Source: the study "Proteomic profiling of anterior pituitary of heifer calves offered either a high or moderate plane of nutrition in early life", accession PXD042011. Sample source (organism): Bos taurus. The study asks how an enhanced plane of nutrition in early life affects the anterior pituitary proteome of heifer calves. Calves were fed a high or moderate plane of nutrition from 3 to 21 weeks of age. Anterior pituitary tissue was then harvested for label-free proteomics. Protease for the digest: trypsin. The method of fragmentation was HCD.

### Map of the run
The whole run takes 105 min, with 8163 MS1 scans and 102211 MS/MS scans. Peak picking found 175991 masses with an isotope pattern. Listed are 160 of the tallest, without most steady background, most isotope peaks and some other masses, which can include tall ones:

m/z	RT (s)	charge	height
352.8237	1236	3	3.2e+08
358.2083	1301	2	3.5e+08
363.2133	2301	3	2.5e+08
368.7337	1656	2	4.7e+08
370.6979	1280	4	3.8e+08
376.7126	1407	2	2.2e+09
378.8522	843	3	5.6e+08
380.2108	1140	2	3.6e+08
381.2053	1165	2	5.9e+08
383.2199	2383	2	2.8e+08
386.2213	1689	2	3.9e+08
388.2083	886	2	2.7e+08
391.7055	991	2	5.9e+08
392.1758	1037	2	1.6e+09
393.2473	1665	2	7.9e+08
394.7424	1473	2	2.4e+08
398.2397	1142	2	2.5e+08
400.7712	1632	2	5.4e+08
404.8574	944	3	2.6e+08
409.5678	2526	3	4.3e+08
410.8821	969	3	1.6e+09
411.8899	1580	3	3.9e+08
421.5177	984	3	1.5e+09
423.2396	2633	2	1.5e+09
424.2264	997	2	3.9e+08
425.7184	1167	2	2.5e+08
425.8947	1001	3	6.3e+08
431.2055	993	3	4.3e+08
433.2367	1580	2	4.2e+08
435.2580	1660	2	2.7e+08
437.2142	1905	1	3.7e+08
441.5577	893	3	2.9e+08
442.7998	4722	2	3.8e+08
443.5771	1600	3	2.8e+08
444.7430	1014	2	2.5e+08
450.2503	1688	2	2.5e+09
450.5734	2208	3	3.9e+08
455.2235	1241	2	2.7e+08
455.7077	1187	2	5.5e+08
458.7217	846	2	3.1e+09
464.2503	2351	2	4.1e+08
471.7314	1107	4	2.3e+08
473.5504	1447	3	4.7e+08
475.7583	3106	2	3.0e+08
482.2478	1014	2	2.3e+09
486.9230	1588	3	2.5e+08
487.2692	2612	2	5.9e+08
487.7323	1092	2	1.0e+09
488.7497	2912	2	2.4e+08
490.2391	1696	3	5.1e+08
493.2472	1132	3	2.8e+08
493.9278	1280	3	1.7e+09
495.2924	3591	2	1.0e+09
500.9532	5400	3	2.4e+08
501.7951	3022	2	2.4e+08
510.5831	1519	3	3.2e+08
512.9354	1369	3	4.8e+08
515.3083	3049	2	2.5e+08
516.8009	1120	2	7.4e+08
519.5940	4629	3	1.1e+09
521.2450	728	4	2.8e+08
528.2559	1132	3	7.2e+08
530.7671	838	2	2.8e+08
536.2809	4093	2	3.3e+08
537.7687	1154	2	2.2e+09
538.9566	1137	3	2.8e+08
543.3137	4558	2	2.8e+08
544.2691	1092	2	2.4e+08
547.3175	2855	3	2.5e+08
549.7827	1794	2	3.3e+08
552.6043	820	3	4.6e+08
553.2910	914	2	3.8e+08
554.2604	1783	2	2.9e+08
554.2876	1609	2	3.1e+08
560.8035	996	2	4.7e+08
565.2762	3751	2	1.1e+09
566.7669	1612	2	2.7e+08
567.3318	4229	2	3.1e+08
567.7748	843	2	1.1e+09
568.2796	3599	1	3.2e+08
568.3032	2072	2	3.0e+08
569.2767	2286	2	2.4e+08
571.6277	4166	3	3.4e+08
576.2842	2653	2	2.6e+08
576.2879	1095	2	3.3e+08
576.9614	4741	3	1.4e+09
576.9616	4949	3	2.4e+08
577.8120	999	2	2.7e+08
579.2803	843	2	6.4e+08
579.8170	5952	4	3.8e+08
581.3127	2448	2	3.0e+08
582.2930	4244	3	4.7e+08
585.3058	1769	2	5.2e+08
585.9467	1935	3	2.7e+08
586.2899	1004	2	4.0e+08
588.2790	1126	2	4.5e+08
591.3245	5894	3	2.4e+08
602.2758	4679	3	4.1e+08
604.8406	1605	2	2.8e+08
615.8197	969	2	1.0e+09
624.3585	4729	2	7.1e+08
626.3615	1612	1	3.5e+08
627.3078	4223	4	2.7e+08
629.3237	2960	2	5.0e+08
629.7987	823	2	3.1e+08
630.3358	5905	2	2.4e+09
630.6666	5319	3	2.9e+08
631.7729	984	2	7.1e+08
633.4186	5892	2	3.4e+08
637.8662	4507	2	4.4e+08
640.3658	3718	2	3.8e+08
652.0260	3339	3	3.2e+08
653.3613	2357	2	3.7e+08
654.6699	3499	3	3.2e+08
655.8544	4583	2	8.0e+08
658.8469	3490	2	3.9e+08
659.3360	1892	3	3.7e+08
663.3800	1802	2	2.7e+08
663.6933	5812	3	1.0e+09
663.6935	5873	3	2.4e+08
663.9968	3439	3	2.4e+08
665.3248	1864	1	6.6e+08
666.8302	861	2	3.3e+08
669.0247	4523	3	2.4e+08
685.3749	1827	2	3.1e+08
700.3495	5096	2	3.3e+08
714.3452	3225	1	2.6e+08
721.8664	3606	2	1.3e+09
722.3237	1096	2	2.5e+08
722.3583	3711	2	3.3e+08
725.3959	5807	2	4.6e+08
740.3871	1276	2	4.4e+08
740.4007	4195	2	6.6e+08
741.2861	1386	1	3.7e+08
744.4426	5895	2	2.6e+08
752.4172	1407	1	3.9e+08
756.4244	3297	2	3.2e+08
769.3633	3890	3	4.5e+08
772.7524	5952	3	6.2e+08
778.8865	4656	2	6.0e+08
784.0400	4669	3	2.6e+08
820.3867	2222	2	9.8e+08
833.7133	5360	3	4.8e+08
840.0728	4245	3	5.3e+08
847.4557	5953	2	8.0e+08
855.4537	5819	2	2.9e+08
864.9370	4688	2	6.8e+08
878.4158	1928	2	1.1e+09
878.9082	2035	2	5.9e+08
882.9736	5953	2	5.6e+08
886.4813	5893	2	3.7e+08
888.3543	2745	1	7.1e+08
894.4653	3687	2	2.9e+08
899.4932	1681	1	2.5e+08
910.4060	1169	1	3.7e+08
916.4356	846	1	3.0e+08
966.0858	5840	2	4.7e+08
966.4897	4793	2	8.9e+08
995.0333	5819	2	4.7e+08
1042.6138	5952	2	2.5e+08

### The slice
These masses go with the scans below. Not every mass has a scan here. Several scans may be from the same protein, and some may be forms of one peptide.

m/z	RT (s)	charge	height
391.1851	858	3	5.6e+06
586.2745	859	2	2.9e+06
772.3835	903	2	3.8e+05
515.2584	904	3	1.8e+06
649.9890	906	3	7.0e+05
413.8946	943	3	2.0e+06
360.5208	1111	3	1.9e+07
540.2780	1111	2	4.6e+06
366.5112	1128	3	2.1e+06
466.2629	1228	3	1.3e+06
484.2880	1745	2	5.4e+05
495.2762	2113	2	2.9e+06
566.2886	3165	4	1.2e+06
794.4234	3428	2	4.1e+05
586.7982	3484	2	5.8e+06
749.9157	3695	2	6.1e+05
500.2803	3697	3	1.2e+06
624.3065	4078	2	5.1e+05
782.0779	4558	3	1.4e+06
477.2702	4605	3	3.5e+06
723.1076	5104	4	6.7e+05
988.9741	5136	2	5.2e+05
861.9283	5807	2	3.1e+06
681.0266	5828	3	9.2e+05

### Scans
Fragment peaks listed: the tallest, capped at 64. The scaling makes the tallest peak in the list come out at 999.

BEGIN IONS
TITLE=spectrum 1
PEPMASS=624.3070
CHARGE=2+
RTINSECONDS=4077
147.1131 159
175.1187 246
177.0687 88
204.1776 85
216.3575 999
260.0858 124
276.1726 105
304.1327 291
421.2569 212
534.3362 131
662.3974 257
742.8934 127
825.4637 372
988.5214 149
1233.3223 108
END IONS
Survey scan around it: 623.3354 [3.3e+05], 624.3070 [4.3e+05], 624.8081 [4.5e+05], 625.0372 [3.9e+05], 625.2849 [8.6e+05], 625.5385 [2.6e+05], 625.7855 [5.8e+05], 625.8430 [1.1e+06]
Peptide call: DGSYYQLFVR
Match confidence: confident, 99%
From: tRNA (34-2'-O)-methyltransferase regulator WDR6 (WDR6, A7Z052)
Fragment annotation: 825.4637: y_6+, 662.3974: y_5+, 175.1187: y_1+, 421.2569: y_3+, 988.5214: y_7+, 534.3362: y_4+, 260.0858: b_3+

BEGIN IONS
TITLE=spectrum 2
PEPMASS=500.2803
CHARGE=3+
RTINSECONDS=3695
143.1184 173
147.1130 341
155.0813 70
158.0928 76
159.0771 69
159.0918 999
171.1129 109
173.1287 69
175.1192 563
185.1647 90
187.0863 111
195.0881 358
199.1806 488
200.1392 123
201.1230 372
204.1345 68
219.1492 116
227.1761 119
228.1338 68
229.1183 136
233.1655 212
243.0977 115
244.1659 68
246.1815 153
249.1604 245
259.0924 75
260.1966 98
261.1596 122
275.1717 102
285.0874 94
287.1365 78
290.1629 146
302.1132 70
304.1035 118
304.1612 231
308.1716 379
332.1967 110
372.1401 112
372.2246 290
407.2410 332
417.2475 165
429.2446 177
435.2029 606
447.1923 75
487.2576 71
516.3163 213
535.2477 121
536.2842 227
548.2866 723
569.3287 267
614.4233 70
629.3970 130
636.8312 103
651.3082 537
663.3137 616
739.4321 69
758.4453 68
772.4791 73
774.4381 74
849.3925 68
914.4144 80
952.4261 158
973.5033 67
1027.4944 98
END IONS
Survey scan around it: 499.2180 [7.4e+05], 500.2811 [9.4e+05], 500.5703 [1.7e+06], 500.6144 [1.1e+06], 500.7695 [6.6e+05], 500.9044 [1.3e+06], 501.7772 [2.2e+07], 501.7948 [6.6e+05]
Peptide call: ILGLESHQDFLVK
Match confidence: fairly confident, 90%
From: Armadillo repeat-containing X-linked protein 3 (ARMCX3, E1BE36)
Fragment annotation: 199.1806: a_2+, 147.1130: y_1+, 246.1815: y_2+, 227.1761: b_2+, 636.8312: y_11++, 487.2576: y_8++, 973.5033: y_8+

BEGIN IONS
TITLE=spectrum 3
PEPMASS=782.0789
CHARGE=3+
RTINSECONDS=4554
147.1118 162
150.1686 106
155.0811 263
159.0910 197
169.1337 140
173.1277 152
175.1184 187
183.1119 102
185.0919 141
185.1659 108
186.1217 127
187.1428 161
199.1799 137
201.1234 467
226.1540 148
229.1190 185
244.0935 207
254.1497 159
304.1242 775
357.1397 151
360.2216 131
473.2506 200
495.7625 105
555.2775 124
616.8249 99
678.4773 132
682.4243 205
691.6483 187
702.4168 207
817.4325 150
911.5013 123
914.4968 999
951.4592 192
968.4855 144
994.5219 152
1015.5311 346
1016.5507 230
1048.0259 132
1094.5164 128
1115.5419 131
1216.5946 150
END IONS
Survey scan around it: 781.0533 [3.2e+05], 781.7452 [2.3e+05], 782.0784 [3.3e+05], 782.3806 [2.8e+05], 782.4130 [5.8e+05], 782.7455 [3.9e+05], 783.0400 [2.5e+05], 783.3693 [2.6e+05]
Peptide call: GKWTPSPVDFTITPDTLQNVK
Match confidence: confident, 99%
From: Vacuolar protein sorting-associated protein 26C (VPS26C, A0AAA9TER0)
Fragment annotation: 914.4968: y_8+, 1015.5311: y_9+, 702.4168: y_6+, 473.2506: b_4+, 159.0910: W immonium, 951.4592: b_9-NH3+, 147.1118: y_1+, 817.4325: y_7+, 1216.5946: b_11+, 968.4855: b_9+, 360.2216: y_3+, 1115.5419: b_10+, 186.1217: b_2+, 555.2775: internal PDTLQ

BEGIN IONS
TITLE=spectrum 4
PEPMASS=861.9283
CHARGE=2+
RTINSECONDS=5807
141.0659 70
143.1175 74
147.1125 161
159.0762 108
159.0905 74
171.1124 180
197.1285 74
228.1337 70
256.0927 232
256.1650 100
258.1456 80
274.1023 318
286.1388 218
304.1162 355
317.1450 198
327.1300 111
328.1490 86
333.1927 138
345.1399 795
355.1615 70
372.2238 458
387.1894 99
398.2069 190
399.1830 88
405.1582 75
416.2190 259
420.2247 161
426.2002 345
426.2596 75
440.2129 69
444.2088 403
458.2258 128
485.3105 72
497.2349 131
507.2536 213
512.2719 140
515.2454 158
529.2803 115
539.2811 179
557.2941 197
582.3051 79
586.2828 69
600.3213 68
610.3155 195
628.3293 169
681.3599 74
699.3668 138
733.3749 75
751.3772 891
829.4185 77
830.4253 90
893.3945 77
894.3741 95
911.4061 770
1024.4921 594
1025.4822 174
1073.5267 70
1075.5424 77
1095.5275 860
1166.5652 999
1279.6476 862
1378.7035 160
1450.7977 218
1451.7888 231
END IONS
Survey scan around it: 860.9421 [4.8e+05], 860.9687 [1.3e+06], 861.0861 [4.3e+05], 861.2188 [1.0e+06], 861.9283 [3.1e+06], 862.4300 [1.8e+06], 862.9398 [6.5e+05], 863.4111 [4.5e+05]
Peptide call: GTDAVLAALC(+57.02)PFSSWK
Match confidence: confident, 99%
From: von Willebrand factor A domain-containing protein 2 (VWA2, A0A3Q1N9F2)
Fragment annotation: 1166.5652: y_10+, 751.3772: y_6+, 1279.6476: y_11+, 1095.5275: y_9+, 345.1399: b_4+, 911.4061: y_7+, 1024.4921: y_8+, 444.2088: b_5+, 426.2002: b_5-H2O+, 274.1023: b_3+, 256.0927: b_3-H2O+, 286.1388: internal DAV, 507.2536: y_4+, 317.1450: a_4+, 557.2941: b_6+, 610.3155: b_7-H2O+, 171.1124: internal AV, 539.2811: b_6-H2O+, 628.3293: b_7+, 420.2247: y_3+, 147.1125: y_1+, 699.3668: b_8+, 333.1927: y_2+, 327.1300: b_4-H2O+, 159.0762: b_2+, 256.1650: internal LAA, 387.1894: internal TDAV, 894.3741: y_7-NH3+, 893.3945: y_7-H2O+, 405.1582: internal C(+57.02)PF, 159.0905: W immonium, 143.1175: internal AV-CO, 681.3599: b_8-H2O+, 141.0659: b_2-H2O+

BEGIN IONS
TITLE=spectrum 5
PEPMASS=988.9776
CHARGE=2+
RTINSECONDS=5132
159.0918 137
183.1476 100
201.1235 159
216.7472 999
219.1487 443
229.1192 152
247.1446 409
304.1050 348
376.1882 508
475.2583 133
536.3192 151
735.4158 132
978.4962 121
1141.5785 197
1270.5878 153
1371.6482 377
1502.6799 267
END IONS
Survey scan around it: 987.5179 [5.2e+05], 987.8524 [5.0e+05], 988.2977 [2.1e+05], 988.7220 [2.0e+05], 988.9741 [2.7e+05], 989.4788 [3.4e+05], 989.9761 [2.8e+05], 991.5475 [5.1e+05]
Peptide call: FVEVMTEYNEAQTLFR
Match confidence: confident, 99%
From: Syntaxin 2 (STX2, F1MNQ8)
Fragment annotation: 376.1882: b_3+, 219.1487: a_2+, 247.1446: b_2+, 1371.6482: y_11+, 1502.6799: y_12+, 1141.5785: y_9+, 201.1235: internal VE-CO, 1270.5878: y_10+, 229.1192: internal VE, 536.3192: y_4+, 475.2583: b_4+, 735.4158: y_6+, 978.4962: y_8+

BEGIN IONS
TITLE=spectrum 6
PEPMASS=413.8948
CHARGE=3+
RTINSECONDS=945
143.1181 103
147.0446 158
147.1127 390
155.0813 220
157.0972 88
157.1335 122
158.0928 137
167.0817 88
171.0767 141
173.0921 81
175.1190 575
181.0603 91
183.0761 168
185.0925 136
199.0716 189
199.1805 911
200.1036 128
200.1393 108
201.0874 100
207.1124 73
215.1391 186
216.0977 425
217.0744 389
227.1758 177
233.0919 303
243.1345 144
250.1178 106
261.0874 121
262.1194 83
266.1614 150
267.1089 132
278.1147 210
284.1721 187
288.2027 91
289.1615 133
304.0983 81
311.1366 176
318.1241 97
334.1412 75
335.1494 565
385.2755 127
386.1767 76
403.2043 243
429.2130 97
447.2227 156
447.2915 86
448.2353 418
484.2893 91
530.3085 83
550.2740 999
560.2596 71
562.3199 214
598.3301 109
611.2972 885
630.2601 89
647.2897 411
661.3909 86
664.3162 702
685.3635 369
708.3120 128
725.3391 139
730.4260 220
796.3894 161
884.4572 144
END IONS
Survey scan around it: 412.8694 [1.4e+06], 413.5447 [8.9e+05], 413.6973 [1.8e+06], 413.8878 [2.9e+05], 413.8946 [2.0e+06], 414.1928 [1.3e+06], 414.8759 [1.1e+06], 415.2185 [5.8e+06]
Peptide call: LIEAQSNSLHK
Match confidence: confident, 99%
From: Endoplasmic reticulum metallopeptidase 1 (ERMP1, A0ABI0NKG0)
Fragment annotation: 199.1805: a_2+, 147.1127: y_1+, 685.3635: y_6+, 284.1721: y_2+, 227.1758: b_2+, 796.3894: y_7-NH3+, 266.1614: y_2-H2O+, 884.4572: y_8+, 598.3301: y_5+, 484.2893: y_4+

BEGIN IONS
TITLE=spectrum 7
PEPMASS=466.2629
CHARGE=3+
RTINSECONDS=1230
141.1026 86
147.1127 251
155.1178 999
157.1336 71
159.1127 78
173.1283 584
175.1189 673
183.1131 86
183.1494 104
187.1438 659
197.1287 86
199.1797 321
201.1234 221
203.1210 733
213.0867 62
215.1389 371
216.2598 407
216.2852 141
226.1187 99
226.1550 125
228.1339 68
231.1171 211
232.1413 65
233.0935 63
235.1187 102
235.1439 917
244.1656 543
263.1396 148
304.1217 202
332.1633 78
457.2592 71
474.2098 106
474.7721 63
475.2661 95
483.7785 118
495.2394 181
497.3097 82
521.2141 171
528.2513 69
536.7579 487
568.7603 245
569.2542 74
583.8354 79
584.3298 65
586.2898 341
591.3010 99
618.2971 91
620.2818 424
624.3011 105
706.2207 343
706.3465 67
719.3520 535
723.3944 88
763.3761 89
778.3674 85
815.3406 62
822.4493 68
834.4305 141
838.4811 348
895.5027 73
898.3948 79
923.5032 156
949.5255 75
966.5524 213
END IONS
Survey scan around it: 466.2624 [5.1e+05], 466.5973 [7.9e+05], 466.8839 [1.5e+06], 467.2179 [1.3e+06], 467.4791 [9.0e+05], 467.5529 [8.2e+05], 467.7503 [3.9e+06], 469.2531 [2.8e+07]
Peptide call: VMTVQGGARPGVPK
Match confidence: confident, 99%
From: von Willebrand factor A domain-containing protein 2 (VWA2, A0A3Q1N9F2)
Fragment annotation: 203.1210: a_2+, 244.1656: y_2+, 838.4811: y_9+, 147.1127: y_1+, 966.5524: y_10+, 231.1171: b_2+, 226.1550: y_2-H2O+, 483.7785: y_10++, 475.2661: y_10-NH3++, 497.3097: y_5+, 583.8354: y_12++, 332.1633: b_3+, 949.5255: y_10-NH3+

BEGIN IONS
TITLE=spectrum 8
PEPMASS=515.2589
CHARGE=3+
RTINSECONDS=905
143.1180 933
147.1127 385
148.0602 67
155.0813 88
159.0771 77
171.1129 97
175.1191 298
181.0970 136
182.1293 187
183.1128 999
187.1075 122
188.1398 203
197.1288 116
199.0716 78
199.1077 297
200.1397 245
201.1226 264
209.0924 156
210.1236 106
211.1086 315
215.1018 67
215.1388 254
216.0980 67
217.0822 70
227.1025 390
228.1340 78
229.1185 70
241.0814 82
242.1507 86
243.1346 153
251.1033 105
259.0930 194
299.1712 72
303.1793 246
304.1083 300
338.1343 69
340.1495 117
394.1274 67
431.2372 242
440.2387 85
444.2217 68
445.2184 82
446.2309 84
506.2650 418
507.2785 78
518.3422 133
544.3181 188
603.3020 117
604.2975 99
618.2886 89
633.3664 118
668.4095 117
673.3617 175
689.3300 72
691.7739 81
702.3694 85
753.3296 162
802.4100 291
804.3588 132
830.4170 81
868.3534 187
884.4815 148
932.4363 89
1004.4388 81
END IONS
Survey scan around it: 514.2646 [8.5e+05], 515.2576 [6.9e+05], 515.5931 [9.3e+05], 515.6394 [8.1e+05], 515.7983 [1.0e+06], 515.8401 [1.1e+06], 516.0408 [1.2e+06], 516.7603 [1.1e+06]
Peptide call: LESQAGQQVYHGAR
Match confidence: fairly confident, 90%
From: Tuberin (TSC2, A0A3Q1MMP5)
Fragment annotation: 175.1191: y_1+, 215.1388: a_2+, 303.1793: y_3+, 243.1346: b_2+, 603.3020: y_5+, 702.3694: y_6+, 440.2387: y_4+

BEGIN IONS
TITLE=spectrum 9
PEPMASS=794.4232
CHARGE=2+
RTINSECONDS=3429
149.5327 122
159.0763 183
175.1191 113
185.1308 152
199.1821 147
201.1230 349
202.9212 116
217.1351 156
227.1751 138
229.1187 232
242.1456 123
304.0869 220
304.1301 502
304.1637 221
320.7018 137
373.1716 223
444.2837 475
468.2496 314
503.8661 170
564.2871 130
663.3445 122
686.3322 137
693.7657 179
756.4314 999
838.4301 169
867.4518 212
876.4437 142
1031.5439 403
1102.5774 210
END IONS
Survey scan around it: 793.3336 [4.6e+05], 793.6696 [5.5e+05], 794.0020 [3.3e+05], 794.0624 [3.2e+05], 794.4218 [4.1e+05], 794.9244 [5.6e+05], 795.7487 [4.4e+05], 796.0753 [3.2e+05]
Peptide call: ASVDLAFQPSQPLSK
Match confidence: fairly confident, 90%
From: Tuberin (TSC2, A0A3Q1MMP5)
Fragment annotation: 756.4314: y_7+, 444.2837: y_4+, 1031.5439: y_9+, 201.1230: internal LS, 468.2496: b_5-H2O+, 229.1187: internal DL, 373.1716: b_4+, 867.4518: y_8-NH3+, 1102.5774: y_10+, 159.0763: b_2+

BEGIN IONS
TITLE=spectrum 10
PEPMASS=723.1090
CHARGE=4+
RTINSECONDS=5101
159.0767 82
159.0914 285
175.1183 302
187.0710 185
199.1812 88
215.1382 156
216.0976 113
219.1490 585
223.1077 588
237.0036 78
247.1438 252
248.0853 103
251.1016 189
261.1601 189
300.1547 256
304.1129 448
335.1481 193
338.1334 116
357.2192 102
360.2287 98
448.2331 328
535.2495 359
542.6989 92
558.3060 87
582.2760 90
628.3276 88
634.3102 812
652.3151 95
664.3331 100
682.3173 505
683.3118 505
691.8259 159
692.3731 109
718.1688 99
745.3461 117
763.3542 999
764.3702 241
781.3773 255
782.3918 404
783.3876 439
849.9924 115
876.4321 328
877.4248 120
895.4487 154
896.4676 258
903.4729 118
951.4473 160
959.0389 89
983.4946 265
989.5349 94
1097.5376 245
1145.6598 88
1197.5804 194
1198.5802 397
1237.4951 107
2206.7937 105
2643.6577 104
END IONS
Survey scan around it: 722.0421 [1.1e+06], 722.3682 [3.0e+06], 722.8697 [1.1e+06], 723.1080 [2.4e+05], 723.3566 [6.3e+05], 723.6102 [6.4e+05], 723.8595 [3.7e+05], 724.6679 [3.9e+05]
Peptide call: DALIHAAAYADLSHHQDALIEWIC(+57.02)R
Match confidence: fairly confident, 90%
From: von Willebrand factor A domain-containing protein 2 (VWA2, A0A3Q1N9F2)
Fragment annotation: 763.3542: y_5+, 634.3102: y_4+, 876.4321: y_6+, 448.2331: y_3+, 175.1183: y_1+, 159.0914: W immonium, 300.1547: b_3+, 335.1481: y_2+, 187.0710: b_2+, 745.3461: y_5-H2O+, 692.3731: b_7+, 159.0767: a_2+

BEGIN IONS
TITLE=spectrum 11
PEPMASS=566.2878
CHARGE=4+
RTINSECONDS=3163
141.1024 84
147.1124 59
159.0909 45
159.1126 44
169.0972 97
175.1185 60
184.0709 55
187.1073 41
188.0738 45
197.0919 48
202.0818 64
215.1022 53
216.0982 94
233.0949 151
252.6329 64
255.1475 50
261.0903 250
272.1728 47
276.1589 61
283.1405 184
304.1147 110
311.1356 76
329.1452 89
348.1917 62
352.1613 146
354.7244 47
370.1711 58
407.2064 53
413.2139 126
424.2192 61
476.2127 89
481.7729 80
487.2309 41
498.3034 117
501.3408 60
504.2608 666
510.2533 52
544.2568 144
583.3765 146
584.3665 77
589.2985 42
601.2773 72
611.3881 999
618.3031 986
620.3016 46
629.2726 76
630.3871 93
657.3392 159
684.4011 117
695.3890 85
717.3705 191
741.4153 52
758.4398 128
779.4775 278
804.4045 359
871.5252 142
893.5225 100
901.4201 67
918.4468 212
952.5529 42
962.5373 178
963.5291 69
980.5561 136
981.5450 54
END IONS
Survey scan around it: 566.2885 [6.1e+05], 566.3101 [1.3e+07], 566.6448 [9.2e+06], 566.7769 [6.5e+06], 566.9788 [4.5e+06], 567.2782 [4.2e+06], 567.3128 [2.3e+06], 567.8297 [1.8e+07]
Peptide call: not identified

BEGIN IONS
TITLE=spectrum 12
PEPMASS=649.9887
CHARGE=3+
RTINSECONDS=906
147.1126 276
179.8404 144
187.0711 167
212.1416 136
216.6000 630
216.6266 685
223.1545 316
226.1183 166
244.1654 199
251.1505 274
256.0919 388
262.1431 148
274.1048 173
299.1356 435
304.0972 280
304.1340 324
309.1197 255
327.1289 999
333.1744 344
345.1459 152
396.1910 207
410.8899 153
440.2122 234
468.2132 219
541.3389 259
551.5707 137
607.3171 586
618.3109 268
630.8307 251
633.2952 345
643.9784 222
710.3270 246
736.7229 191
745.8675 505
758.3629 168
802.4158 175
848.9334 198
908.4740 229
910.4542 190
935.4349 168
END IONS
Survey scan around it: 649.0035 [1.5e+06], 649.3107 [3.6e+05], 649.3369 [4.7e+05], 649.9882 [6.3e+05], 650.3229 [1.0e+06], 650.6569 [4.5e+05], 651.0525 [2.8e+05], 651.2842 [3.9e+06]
Peptide call: EGSALTEGAKEEKGEVADK
Match confidence: confident, 99%
From: Protein 4.1 (EPB41L3, A0AAA9SIM5)
Fragment annotation: 327.1289: b_4-H2O+, 216.6266: y_4++, 745.8675: y_14++, 256.0919: b_3-H2O+, 333.1744: y_3+, 147.1126: y_1+, 618.3109: y_6+, 630.8307: y_12++, 440.2122: b_5-H2O+, 643.9784: precursor-H2O+++, 802.4158: y_15++, 274.1048: b_3+, 187.0711: b_2+, 345.1459: b_4+, 262.1431: y_2+

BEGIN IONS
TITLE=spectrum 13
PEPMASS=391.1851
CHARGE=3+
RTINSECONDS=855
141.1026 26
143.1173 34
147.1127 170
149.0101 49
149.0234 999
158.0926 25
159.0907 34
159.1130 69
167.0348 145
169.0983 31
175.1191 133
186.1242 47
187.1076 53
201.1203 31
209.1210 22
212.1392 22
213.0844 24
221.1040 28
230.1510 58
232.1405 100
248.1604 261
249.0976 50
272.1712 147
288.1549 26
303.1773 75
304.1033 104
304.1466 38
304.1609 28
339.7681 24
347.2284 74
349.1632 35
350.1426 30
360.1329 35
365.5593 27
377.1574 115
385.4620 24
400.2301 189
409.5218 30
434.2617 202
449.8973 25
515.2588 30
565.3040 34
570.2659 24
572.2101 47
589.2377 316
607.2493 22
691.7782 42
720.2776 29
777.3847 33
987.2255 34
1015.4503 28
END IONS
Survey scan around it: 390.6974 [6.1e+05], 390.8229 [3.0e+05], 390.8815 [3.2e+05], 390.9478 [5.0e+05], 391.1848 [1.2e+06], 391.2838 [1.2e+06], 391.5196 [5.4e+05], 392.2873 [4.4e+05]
Peptide call: EQHPDMSVTK
Match confidence: confident, 99%
From: Protein 4.1 (EPB41L3, A0AAA9SIM5)
Fragment annotation: 589.2377: b_5-H2O+, 248.1604: y_2+, 434.2617: y_4+, 147.1127: y_1+, 377.1574: b_3-H2O+, 347.2284: y_3+, 230.1510: y_2-H2O+, 565.3040: y_5+, 777.3847: y_7+, 720.2776: b_6-H2O+, 288.1549: internal SVT, 209.1210: y_4-NH3++, 607.2493: b_5+

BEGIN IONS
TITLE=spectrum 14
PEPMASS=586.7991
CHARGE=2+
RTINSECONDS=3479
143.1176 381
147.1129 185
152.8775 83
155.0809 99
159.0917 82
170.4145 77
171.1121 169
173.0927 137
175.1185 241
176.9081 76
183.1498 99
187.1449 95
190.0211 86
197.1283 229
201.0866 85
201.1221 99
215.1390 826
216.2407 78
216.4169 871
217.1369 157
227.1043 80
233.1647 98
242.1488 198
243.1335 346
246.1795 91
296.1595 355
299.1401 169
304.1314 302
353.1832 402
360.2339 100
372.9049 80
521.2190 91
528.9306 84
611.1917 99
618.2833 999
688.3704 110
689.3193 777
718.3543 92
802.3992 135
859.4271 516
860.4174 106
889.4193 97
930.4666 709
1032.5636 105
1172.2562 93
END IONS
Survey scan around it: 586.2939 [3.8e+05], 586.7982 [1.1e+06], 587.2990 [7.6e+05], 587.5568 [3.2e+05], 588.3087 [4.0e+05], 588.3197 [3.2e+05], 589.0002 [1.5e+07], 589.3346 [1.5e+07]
Peptide call: ELAGLAPC(+57.02)WR
Match confidence: confident, 99%
From: von Willebrand factor A domain-containing protein 2 (VWA2, A0A3Q1N9F2)
Fragment annotation: 618.2833: y_4+, 215.1390: a_2+, 689.3193: y_5+, 930.4666: y_8+, 859.4271: y_7+, 353.1832: b_4-H2O+, 143.1176: internal GL-CO, 296.1595: b_3-H2O+, 243.1335: b_2+, 175.1185: y_1+, 242.1488: internal LAG, 171.1121: internal GL, 802.3992: y_6+, 521.2190: y_3+, 159.0917: W immonium

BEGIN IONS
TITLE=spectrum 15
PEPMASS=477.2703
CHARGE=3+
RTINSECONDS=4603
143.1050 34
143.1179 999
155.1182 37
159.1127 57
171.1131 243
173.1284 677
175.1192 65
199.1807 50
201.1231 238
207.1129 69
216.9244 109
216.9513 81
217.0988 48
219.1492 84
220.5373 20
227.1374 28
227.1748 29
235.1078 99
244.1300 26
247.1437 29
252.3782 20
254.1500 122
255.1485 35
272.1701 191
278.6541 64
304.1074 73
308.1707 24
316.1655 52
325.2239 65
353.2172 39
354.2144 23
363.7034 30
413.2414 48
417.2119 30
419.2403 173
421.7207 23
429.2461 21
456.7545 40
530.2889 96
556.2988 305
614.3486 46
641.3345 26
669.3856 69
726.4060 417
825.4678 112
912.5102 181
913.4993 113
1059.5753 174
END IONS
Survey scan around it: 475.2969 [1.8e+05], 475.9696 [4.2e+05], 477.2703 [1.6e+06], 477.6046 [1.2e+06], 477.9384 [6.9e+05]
Peptide call: GITVFSVGIHFPR
Match confidence: confident, 99%
From: von Willebrand factor A domain-containing protein 2 (VWA2, A0A3Q1N9F2)
Fragment annotation: 143.1179: a_2+, 173.1284: internal TV-CO, 726.4060: y_6+, 556.2988: y_4+, 171.1131: b_2+, 201.1231: internal TV, 272.1701: y_2+, 912.5102: y_8+, 1059.5753: y_9+, 419.2403: y_3+, 254.1500: b_3-H2O+, 825.4678: y_7+, 235.1078: internal FS, 530.2889: y_9++, 219.1492: internal VF-CO, 669.3856: y_5+, 207.1129: internal FS-CO, 175.1192: y_1+, 278.6541: y_4++, 413.2414: y_7++, 217.0988: internal FS-H2O, 456.7545: y_8++, 353.2172: b_4-H2O+, 255.1485: y_2-NH3+, 363.7034: y_6++, 247.1437: internal VF, 244.1300: internal SVG, 308.1707: internal GIH

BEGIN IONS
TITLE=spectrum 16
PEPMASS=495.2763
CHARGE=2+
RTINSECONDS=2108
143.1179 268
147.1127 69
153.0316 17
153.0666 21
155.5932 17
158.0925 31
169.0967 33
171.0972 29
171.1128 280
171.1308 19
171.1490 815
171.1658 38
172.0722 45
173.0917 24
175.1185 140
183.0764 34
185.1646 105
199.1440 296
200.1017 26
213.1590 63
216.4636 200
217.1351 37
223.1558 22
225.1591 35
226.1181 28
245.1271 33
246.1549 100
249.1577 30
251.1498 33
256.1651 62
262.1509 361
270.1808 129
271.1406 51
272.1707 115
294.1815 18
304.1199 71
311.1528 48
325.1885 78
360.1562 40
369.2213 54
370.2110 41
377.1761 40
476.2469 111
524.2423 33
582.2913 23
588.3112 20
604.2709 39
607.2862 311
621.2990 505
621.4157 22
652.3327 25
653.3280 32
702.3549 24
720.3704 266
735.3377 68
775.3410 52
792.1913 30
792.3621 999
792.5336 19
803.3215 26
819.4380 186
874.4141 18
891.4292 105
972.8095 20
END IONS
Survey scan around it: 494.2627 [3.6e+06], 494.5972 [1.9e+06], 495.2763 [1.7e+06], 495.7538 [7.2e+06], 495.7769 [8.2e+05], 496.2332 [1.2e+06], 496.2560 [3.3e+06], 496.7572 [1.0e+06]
Peptide call: AVVLMTEAR
Match confidence: confident, 99%
From: von Willebrand factor A domain-containing protein 2 (VWA2, A0A3Q1N9F2)
Fragment annotation: 607.2862: y_5+, 171.1128: b_2+, 143.1179: a_2+, 720.3704: y_6+, 819.4380: y_7+, 175.1185: y_1+, 270.1808: b_3+, 476.2469: y_4+, 246.1549: y_2+, 158.0925: y_1-NH3+, 702.3549: y_6-H2O+
Likely interfering peptide: VVGNPFDSR, 2+, precursor 495.75. Ions: 199.1440: b_2+, 256.1651: b_3+, 262.1509: y_2+, 370.2110: b_4+, 377.1761: y_3+, 524.2423: y_4+, 621.2990: y_5+, 735.3377: y_6+, 792.3621: y_7+, 891.4292: y_8+

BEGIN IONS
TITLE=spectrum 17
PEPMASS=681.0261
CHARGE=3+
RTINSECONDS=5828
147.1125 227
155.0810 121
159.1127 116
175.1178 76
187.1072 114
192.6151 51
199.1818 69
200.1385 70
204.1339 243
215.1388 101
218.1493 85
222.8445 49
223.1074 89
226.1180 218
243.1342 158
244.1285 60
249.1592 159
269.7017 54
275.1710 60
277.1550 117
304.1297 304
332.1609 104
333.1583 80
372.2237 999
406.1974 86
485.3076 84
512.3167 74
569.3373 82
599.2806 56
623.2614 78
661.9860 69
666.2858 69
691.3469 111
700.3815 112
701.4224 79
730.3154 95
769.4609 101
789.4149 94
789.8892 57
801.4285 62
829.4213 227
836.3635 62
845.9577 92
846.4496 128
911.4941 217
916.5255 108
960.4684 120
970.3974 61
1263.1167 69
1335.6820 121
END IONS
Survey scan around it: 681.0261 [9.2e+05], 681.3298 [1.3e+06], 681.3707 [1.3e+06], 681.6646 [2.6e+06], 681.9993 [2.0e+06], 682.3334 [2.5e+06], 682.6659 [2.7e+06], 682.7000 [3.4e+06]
Peptide call: no reliable match

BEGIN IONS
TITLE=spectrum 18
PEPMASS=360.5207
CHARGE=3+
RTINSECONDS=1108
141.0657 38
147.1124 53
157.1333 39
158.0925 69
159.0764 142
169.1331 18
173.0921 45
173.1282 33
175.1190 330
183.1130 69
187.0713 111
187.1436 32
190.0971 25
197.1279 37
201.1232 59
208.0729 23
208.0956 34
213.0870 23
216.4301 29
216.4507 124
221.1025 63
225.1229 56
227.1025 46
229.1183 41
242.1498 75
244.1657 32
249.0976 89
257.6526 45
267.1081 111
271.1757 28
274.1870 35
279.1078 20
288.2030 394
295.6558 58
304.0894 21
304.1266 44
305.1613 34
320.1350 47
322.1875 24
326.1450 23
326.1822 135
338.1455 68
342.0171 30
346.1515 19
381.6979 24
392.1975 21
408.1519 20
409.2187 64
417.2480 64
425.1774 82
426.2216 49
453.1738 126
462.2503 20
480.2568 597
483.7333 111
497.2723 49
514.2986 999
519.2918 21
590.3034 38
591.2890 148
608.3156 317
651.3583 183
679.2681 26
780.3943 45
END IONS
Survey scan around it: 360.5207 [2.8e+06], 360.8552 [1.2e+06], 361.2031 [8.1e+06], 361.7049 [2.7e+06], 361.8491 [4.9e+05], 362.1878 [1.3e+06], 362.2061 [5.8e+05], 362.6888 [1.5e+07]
Peptide call: IDAEHPELR
Match confidence: confident, 99%
From: Secernin-1 (SCRN1, P83939)
Fragment annotation: 514.2986: y_4+, 288.2030: y_2+, 175.1190: y_1+, 651.3583: y_5+, 159.0764: internal DA-CO, 326.1822: y_5++, 453.1738: internal DAEH, 267.1081: internal EH, 483.7333: y_8++, 187.0713: internal DA, 249.0976: internal EH-H2O, 158.0925: y_1-NH3+, 338.1455: internal AEH, 417.2480: y_3+, 201.1232: a_2+, 426.2216: y_7++, 497.2723: y_4-NH3+, 320.1350: internal AEH-H2O, 227.1025: internal PE, 257.6526: y_4++, 780.3943: y_6+, 229.1183: b_2+, 271.1757: y_2-NH3+, 381.6979: y_6-H2O++

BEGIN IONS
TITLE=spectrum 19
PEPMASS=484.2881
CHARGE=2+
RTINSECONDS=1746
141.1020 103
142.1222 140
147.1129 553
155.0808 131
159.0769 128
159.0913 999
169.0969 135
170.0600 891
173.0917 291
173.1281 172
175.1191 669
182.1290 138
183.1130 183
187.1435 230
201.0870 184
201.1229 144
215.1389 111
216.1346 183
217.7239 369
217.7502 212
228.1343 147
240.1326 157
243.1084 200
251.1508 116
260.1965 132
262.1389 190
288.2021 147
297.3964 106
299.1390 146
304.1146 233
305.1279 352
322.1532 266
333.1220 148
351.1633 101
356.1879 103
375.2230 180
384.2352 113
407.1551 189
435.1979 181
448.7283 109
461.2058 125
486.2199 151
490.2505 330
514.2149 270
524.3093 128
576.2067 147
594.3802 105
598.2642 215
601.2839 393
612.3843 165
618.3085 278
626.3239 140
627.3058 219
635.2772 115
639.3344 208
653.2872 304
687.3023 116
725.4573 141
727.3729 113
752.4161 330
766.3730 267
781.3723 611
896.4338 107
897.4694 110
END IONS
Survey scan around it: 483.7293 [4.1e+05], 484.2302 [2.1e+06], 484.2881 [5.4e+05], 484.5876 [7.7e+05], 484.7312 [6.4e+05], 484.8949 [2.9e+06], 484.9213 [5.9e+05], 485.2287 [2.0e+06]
Peptide call: GGQLQPVLR
Match confidence: fairly confident, 90%
From: tRNA (34-2'-O)-methyltransferase regulator WDR6 (WDR6, A7Z052)
Fragment annotation: 175.1191: y_1+, 243.1084: b_3+, 612.3843: y_5+, 288.2021: y_2+, 725.4573: y_6+, 356.1879: b_4+

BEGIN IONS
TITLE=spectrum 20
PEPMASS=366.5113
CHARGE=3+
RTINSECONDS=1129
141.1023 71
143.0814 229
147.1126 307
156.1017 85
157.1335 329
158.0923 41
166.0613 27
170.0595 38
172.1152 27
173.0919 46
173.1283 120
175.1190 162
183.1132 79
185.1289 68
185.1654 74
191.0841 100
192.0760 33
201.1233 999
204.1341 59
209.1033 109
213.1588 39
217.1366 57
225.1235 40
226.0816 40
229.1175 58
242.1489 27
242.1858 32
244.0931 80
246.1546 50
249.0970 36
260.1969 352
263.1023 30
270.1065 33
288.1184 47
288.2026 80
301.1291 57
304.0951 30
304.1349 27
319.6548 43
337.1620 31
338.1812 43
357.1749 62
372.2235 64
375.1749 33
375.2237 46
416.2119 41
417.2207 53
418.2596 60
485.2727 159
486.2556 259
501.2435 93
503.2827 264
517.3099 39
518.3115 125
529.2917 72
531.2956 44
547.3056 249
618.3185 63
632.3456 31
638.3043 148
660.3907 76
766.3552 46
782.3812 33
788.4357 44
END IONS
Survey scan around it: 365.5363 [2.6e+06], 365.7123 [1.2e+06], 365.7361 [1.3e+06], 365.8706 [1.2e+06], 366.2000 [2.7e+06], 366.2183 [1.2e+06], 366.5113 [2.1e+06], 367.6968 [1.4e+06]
Peptide call: SMIQHYYR
Match confidence: fairly confident, 90%
From: small monomeric GTPase (RAB33B, A4FUD7)
Fragment annotation: 175.1190: y_1+, 638.3043: y_4+, 191.0841: a_2+, 501.2435: y_3+, 766.3552: y_5+, 319.6548: y_4++, 338.1812: y_2+, 158.0923: y_1-NH3+, 375.1749: y_5-NH3++

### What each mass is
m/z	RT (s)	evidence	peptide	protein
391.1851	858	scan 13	EQHPDMSVTK	EPB41L3
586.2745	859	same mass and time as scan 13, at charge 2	EQHPDMSVTK	EPB41L3
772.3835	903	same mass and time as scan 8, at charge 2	LESQAGQQVYHGAR	TSC2
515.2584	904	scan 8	LESQAGQQVYHGAR	TSC2
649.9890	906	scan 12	EGSALTEGAKEEKGEVADK	EPB41L3
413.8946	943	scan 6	LIEAQSNSLHK	ERMP1
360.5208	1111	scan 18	IDAEHPELR	SCRN1
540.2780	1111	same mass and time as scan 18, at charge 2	IDAEHPELR	SCRN1
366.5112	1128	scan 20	SMIQHYYR	RAB33B
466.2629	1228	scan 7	VMTVQGGARPGVPK	VWA2
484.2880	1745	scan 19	GGQLQPVLR	WDR6
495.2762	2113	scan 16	AVVLMTEAR	VWA2
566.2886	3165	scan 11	unlabelled	-
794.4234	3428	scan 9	ASVDLAFQPSQPLSK	TSC2
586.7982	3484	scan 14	ELAGLAPC(+57.02)WR	VWA2
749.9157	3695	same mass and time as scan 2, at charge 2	ILGLESHQDFLVK	ARMCX3
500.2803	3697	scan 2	ILGLESHQDFLVK	ARMCX3
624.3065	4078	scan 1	DGSYYQLFVR	WDR6
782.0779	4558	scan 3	GKWTPSPVDFTITPDTLQNVK	VPS26C
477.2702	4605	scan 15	GITVFSVGIHFPR	VWA2
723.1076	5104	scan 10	DALIHAAAYADLSHHQDALIEWIC(+57.02)R	VWA2
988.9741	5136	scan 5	FVEVMTEYNEAQTLFR	STX2
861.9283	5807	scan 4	GTDAVLAALC(+57.02)PFSSWK	VWA2
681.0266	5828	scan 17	unlabelled	-

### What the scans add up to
- Scans 1 and 19: 2 peptides of tRNA (34-2'-O)-methyltransferase regulator WDR6 (WDR6, A7Z052). These scans cover residues 586-604 of its 1124 residues.
- Scans 4, 7, 10, 14, 15 and 16: 6 peptides of von Willebrand factor A domain-containing protein 2 (VWA2, A0A3Q1N9F2). These scans cover residues 222-234, 297-306, 310-325, 493-501, 666-679 and 728-752 of its 833 residues.
- Scans 8 and 9: 2 peptides of Tuberin (TSC2, A0A3Q1MMP5). These scans cover residues 1069-1082 and 1367-1381 of its 1808 residues.
- Scans 12 and 13: 2 peptides of Protein 4.1 (EPB41L3, A0AAA9SIM5). These scans cover residues 700-718 and 869-878 of its 894 residues.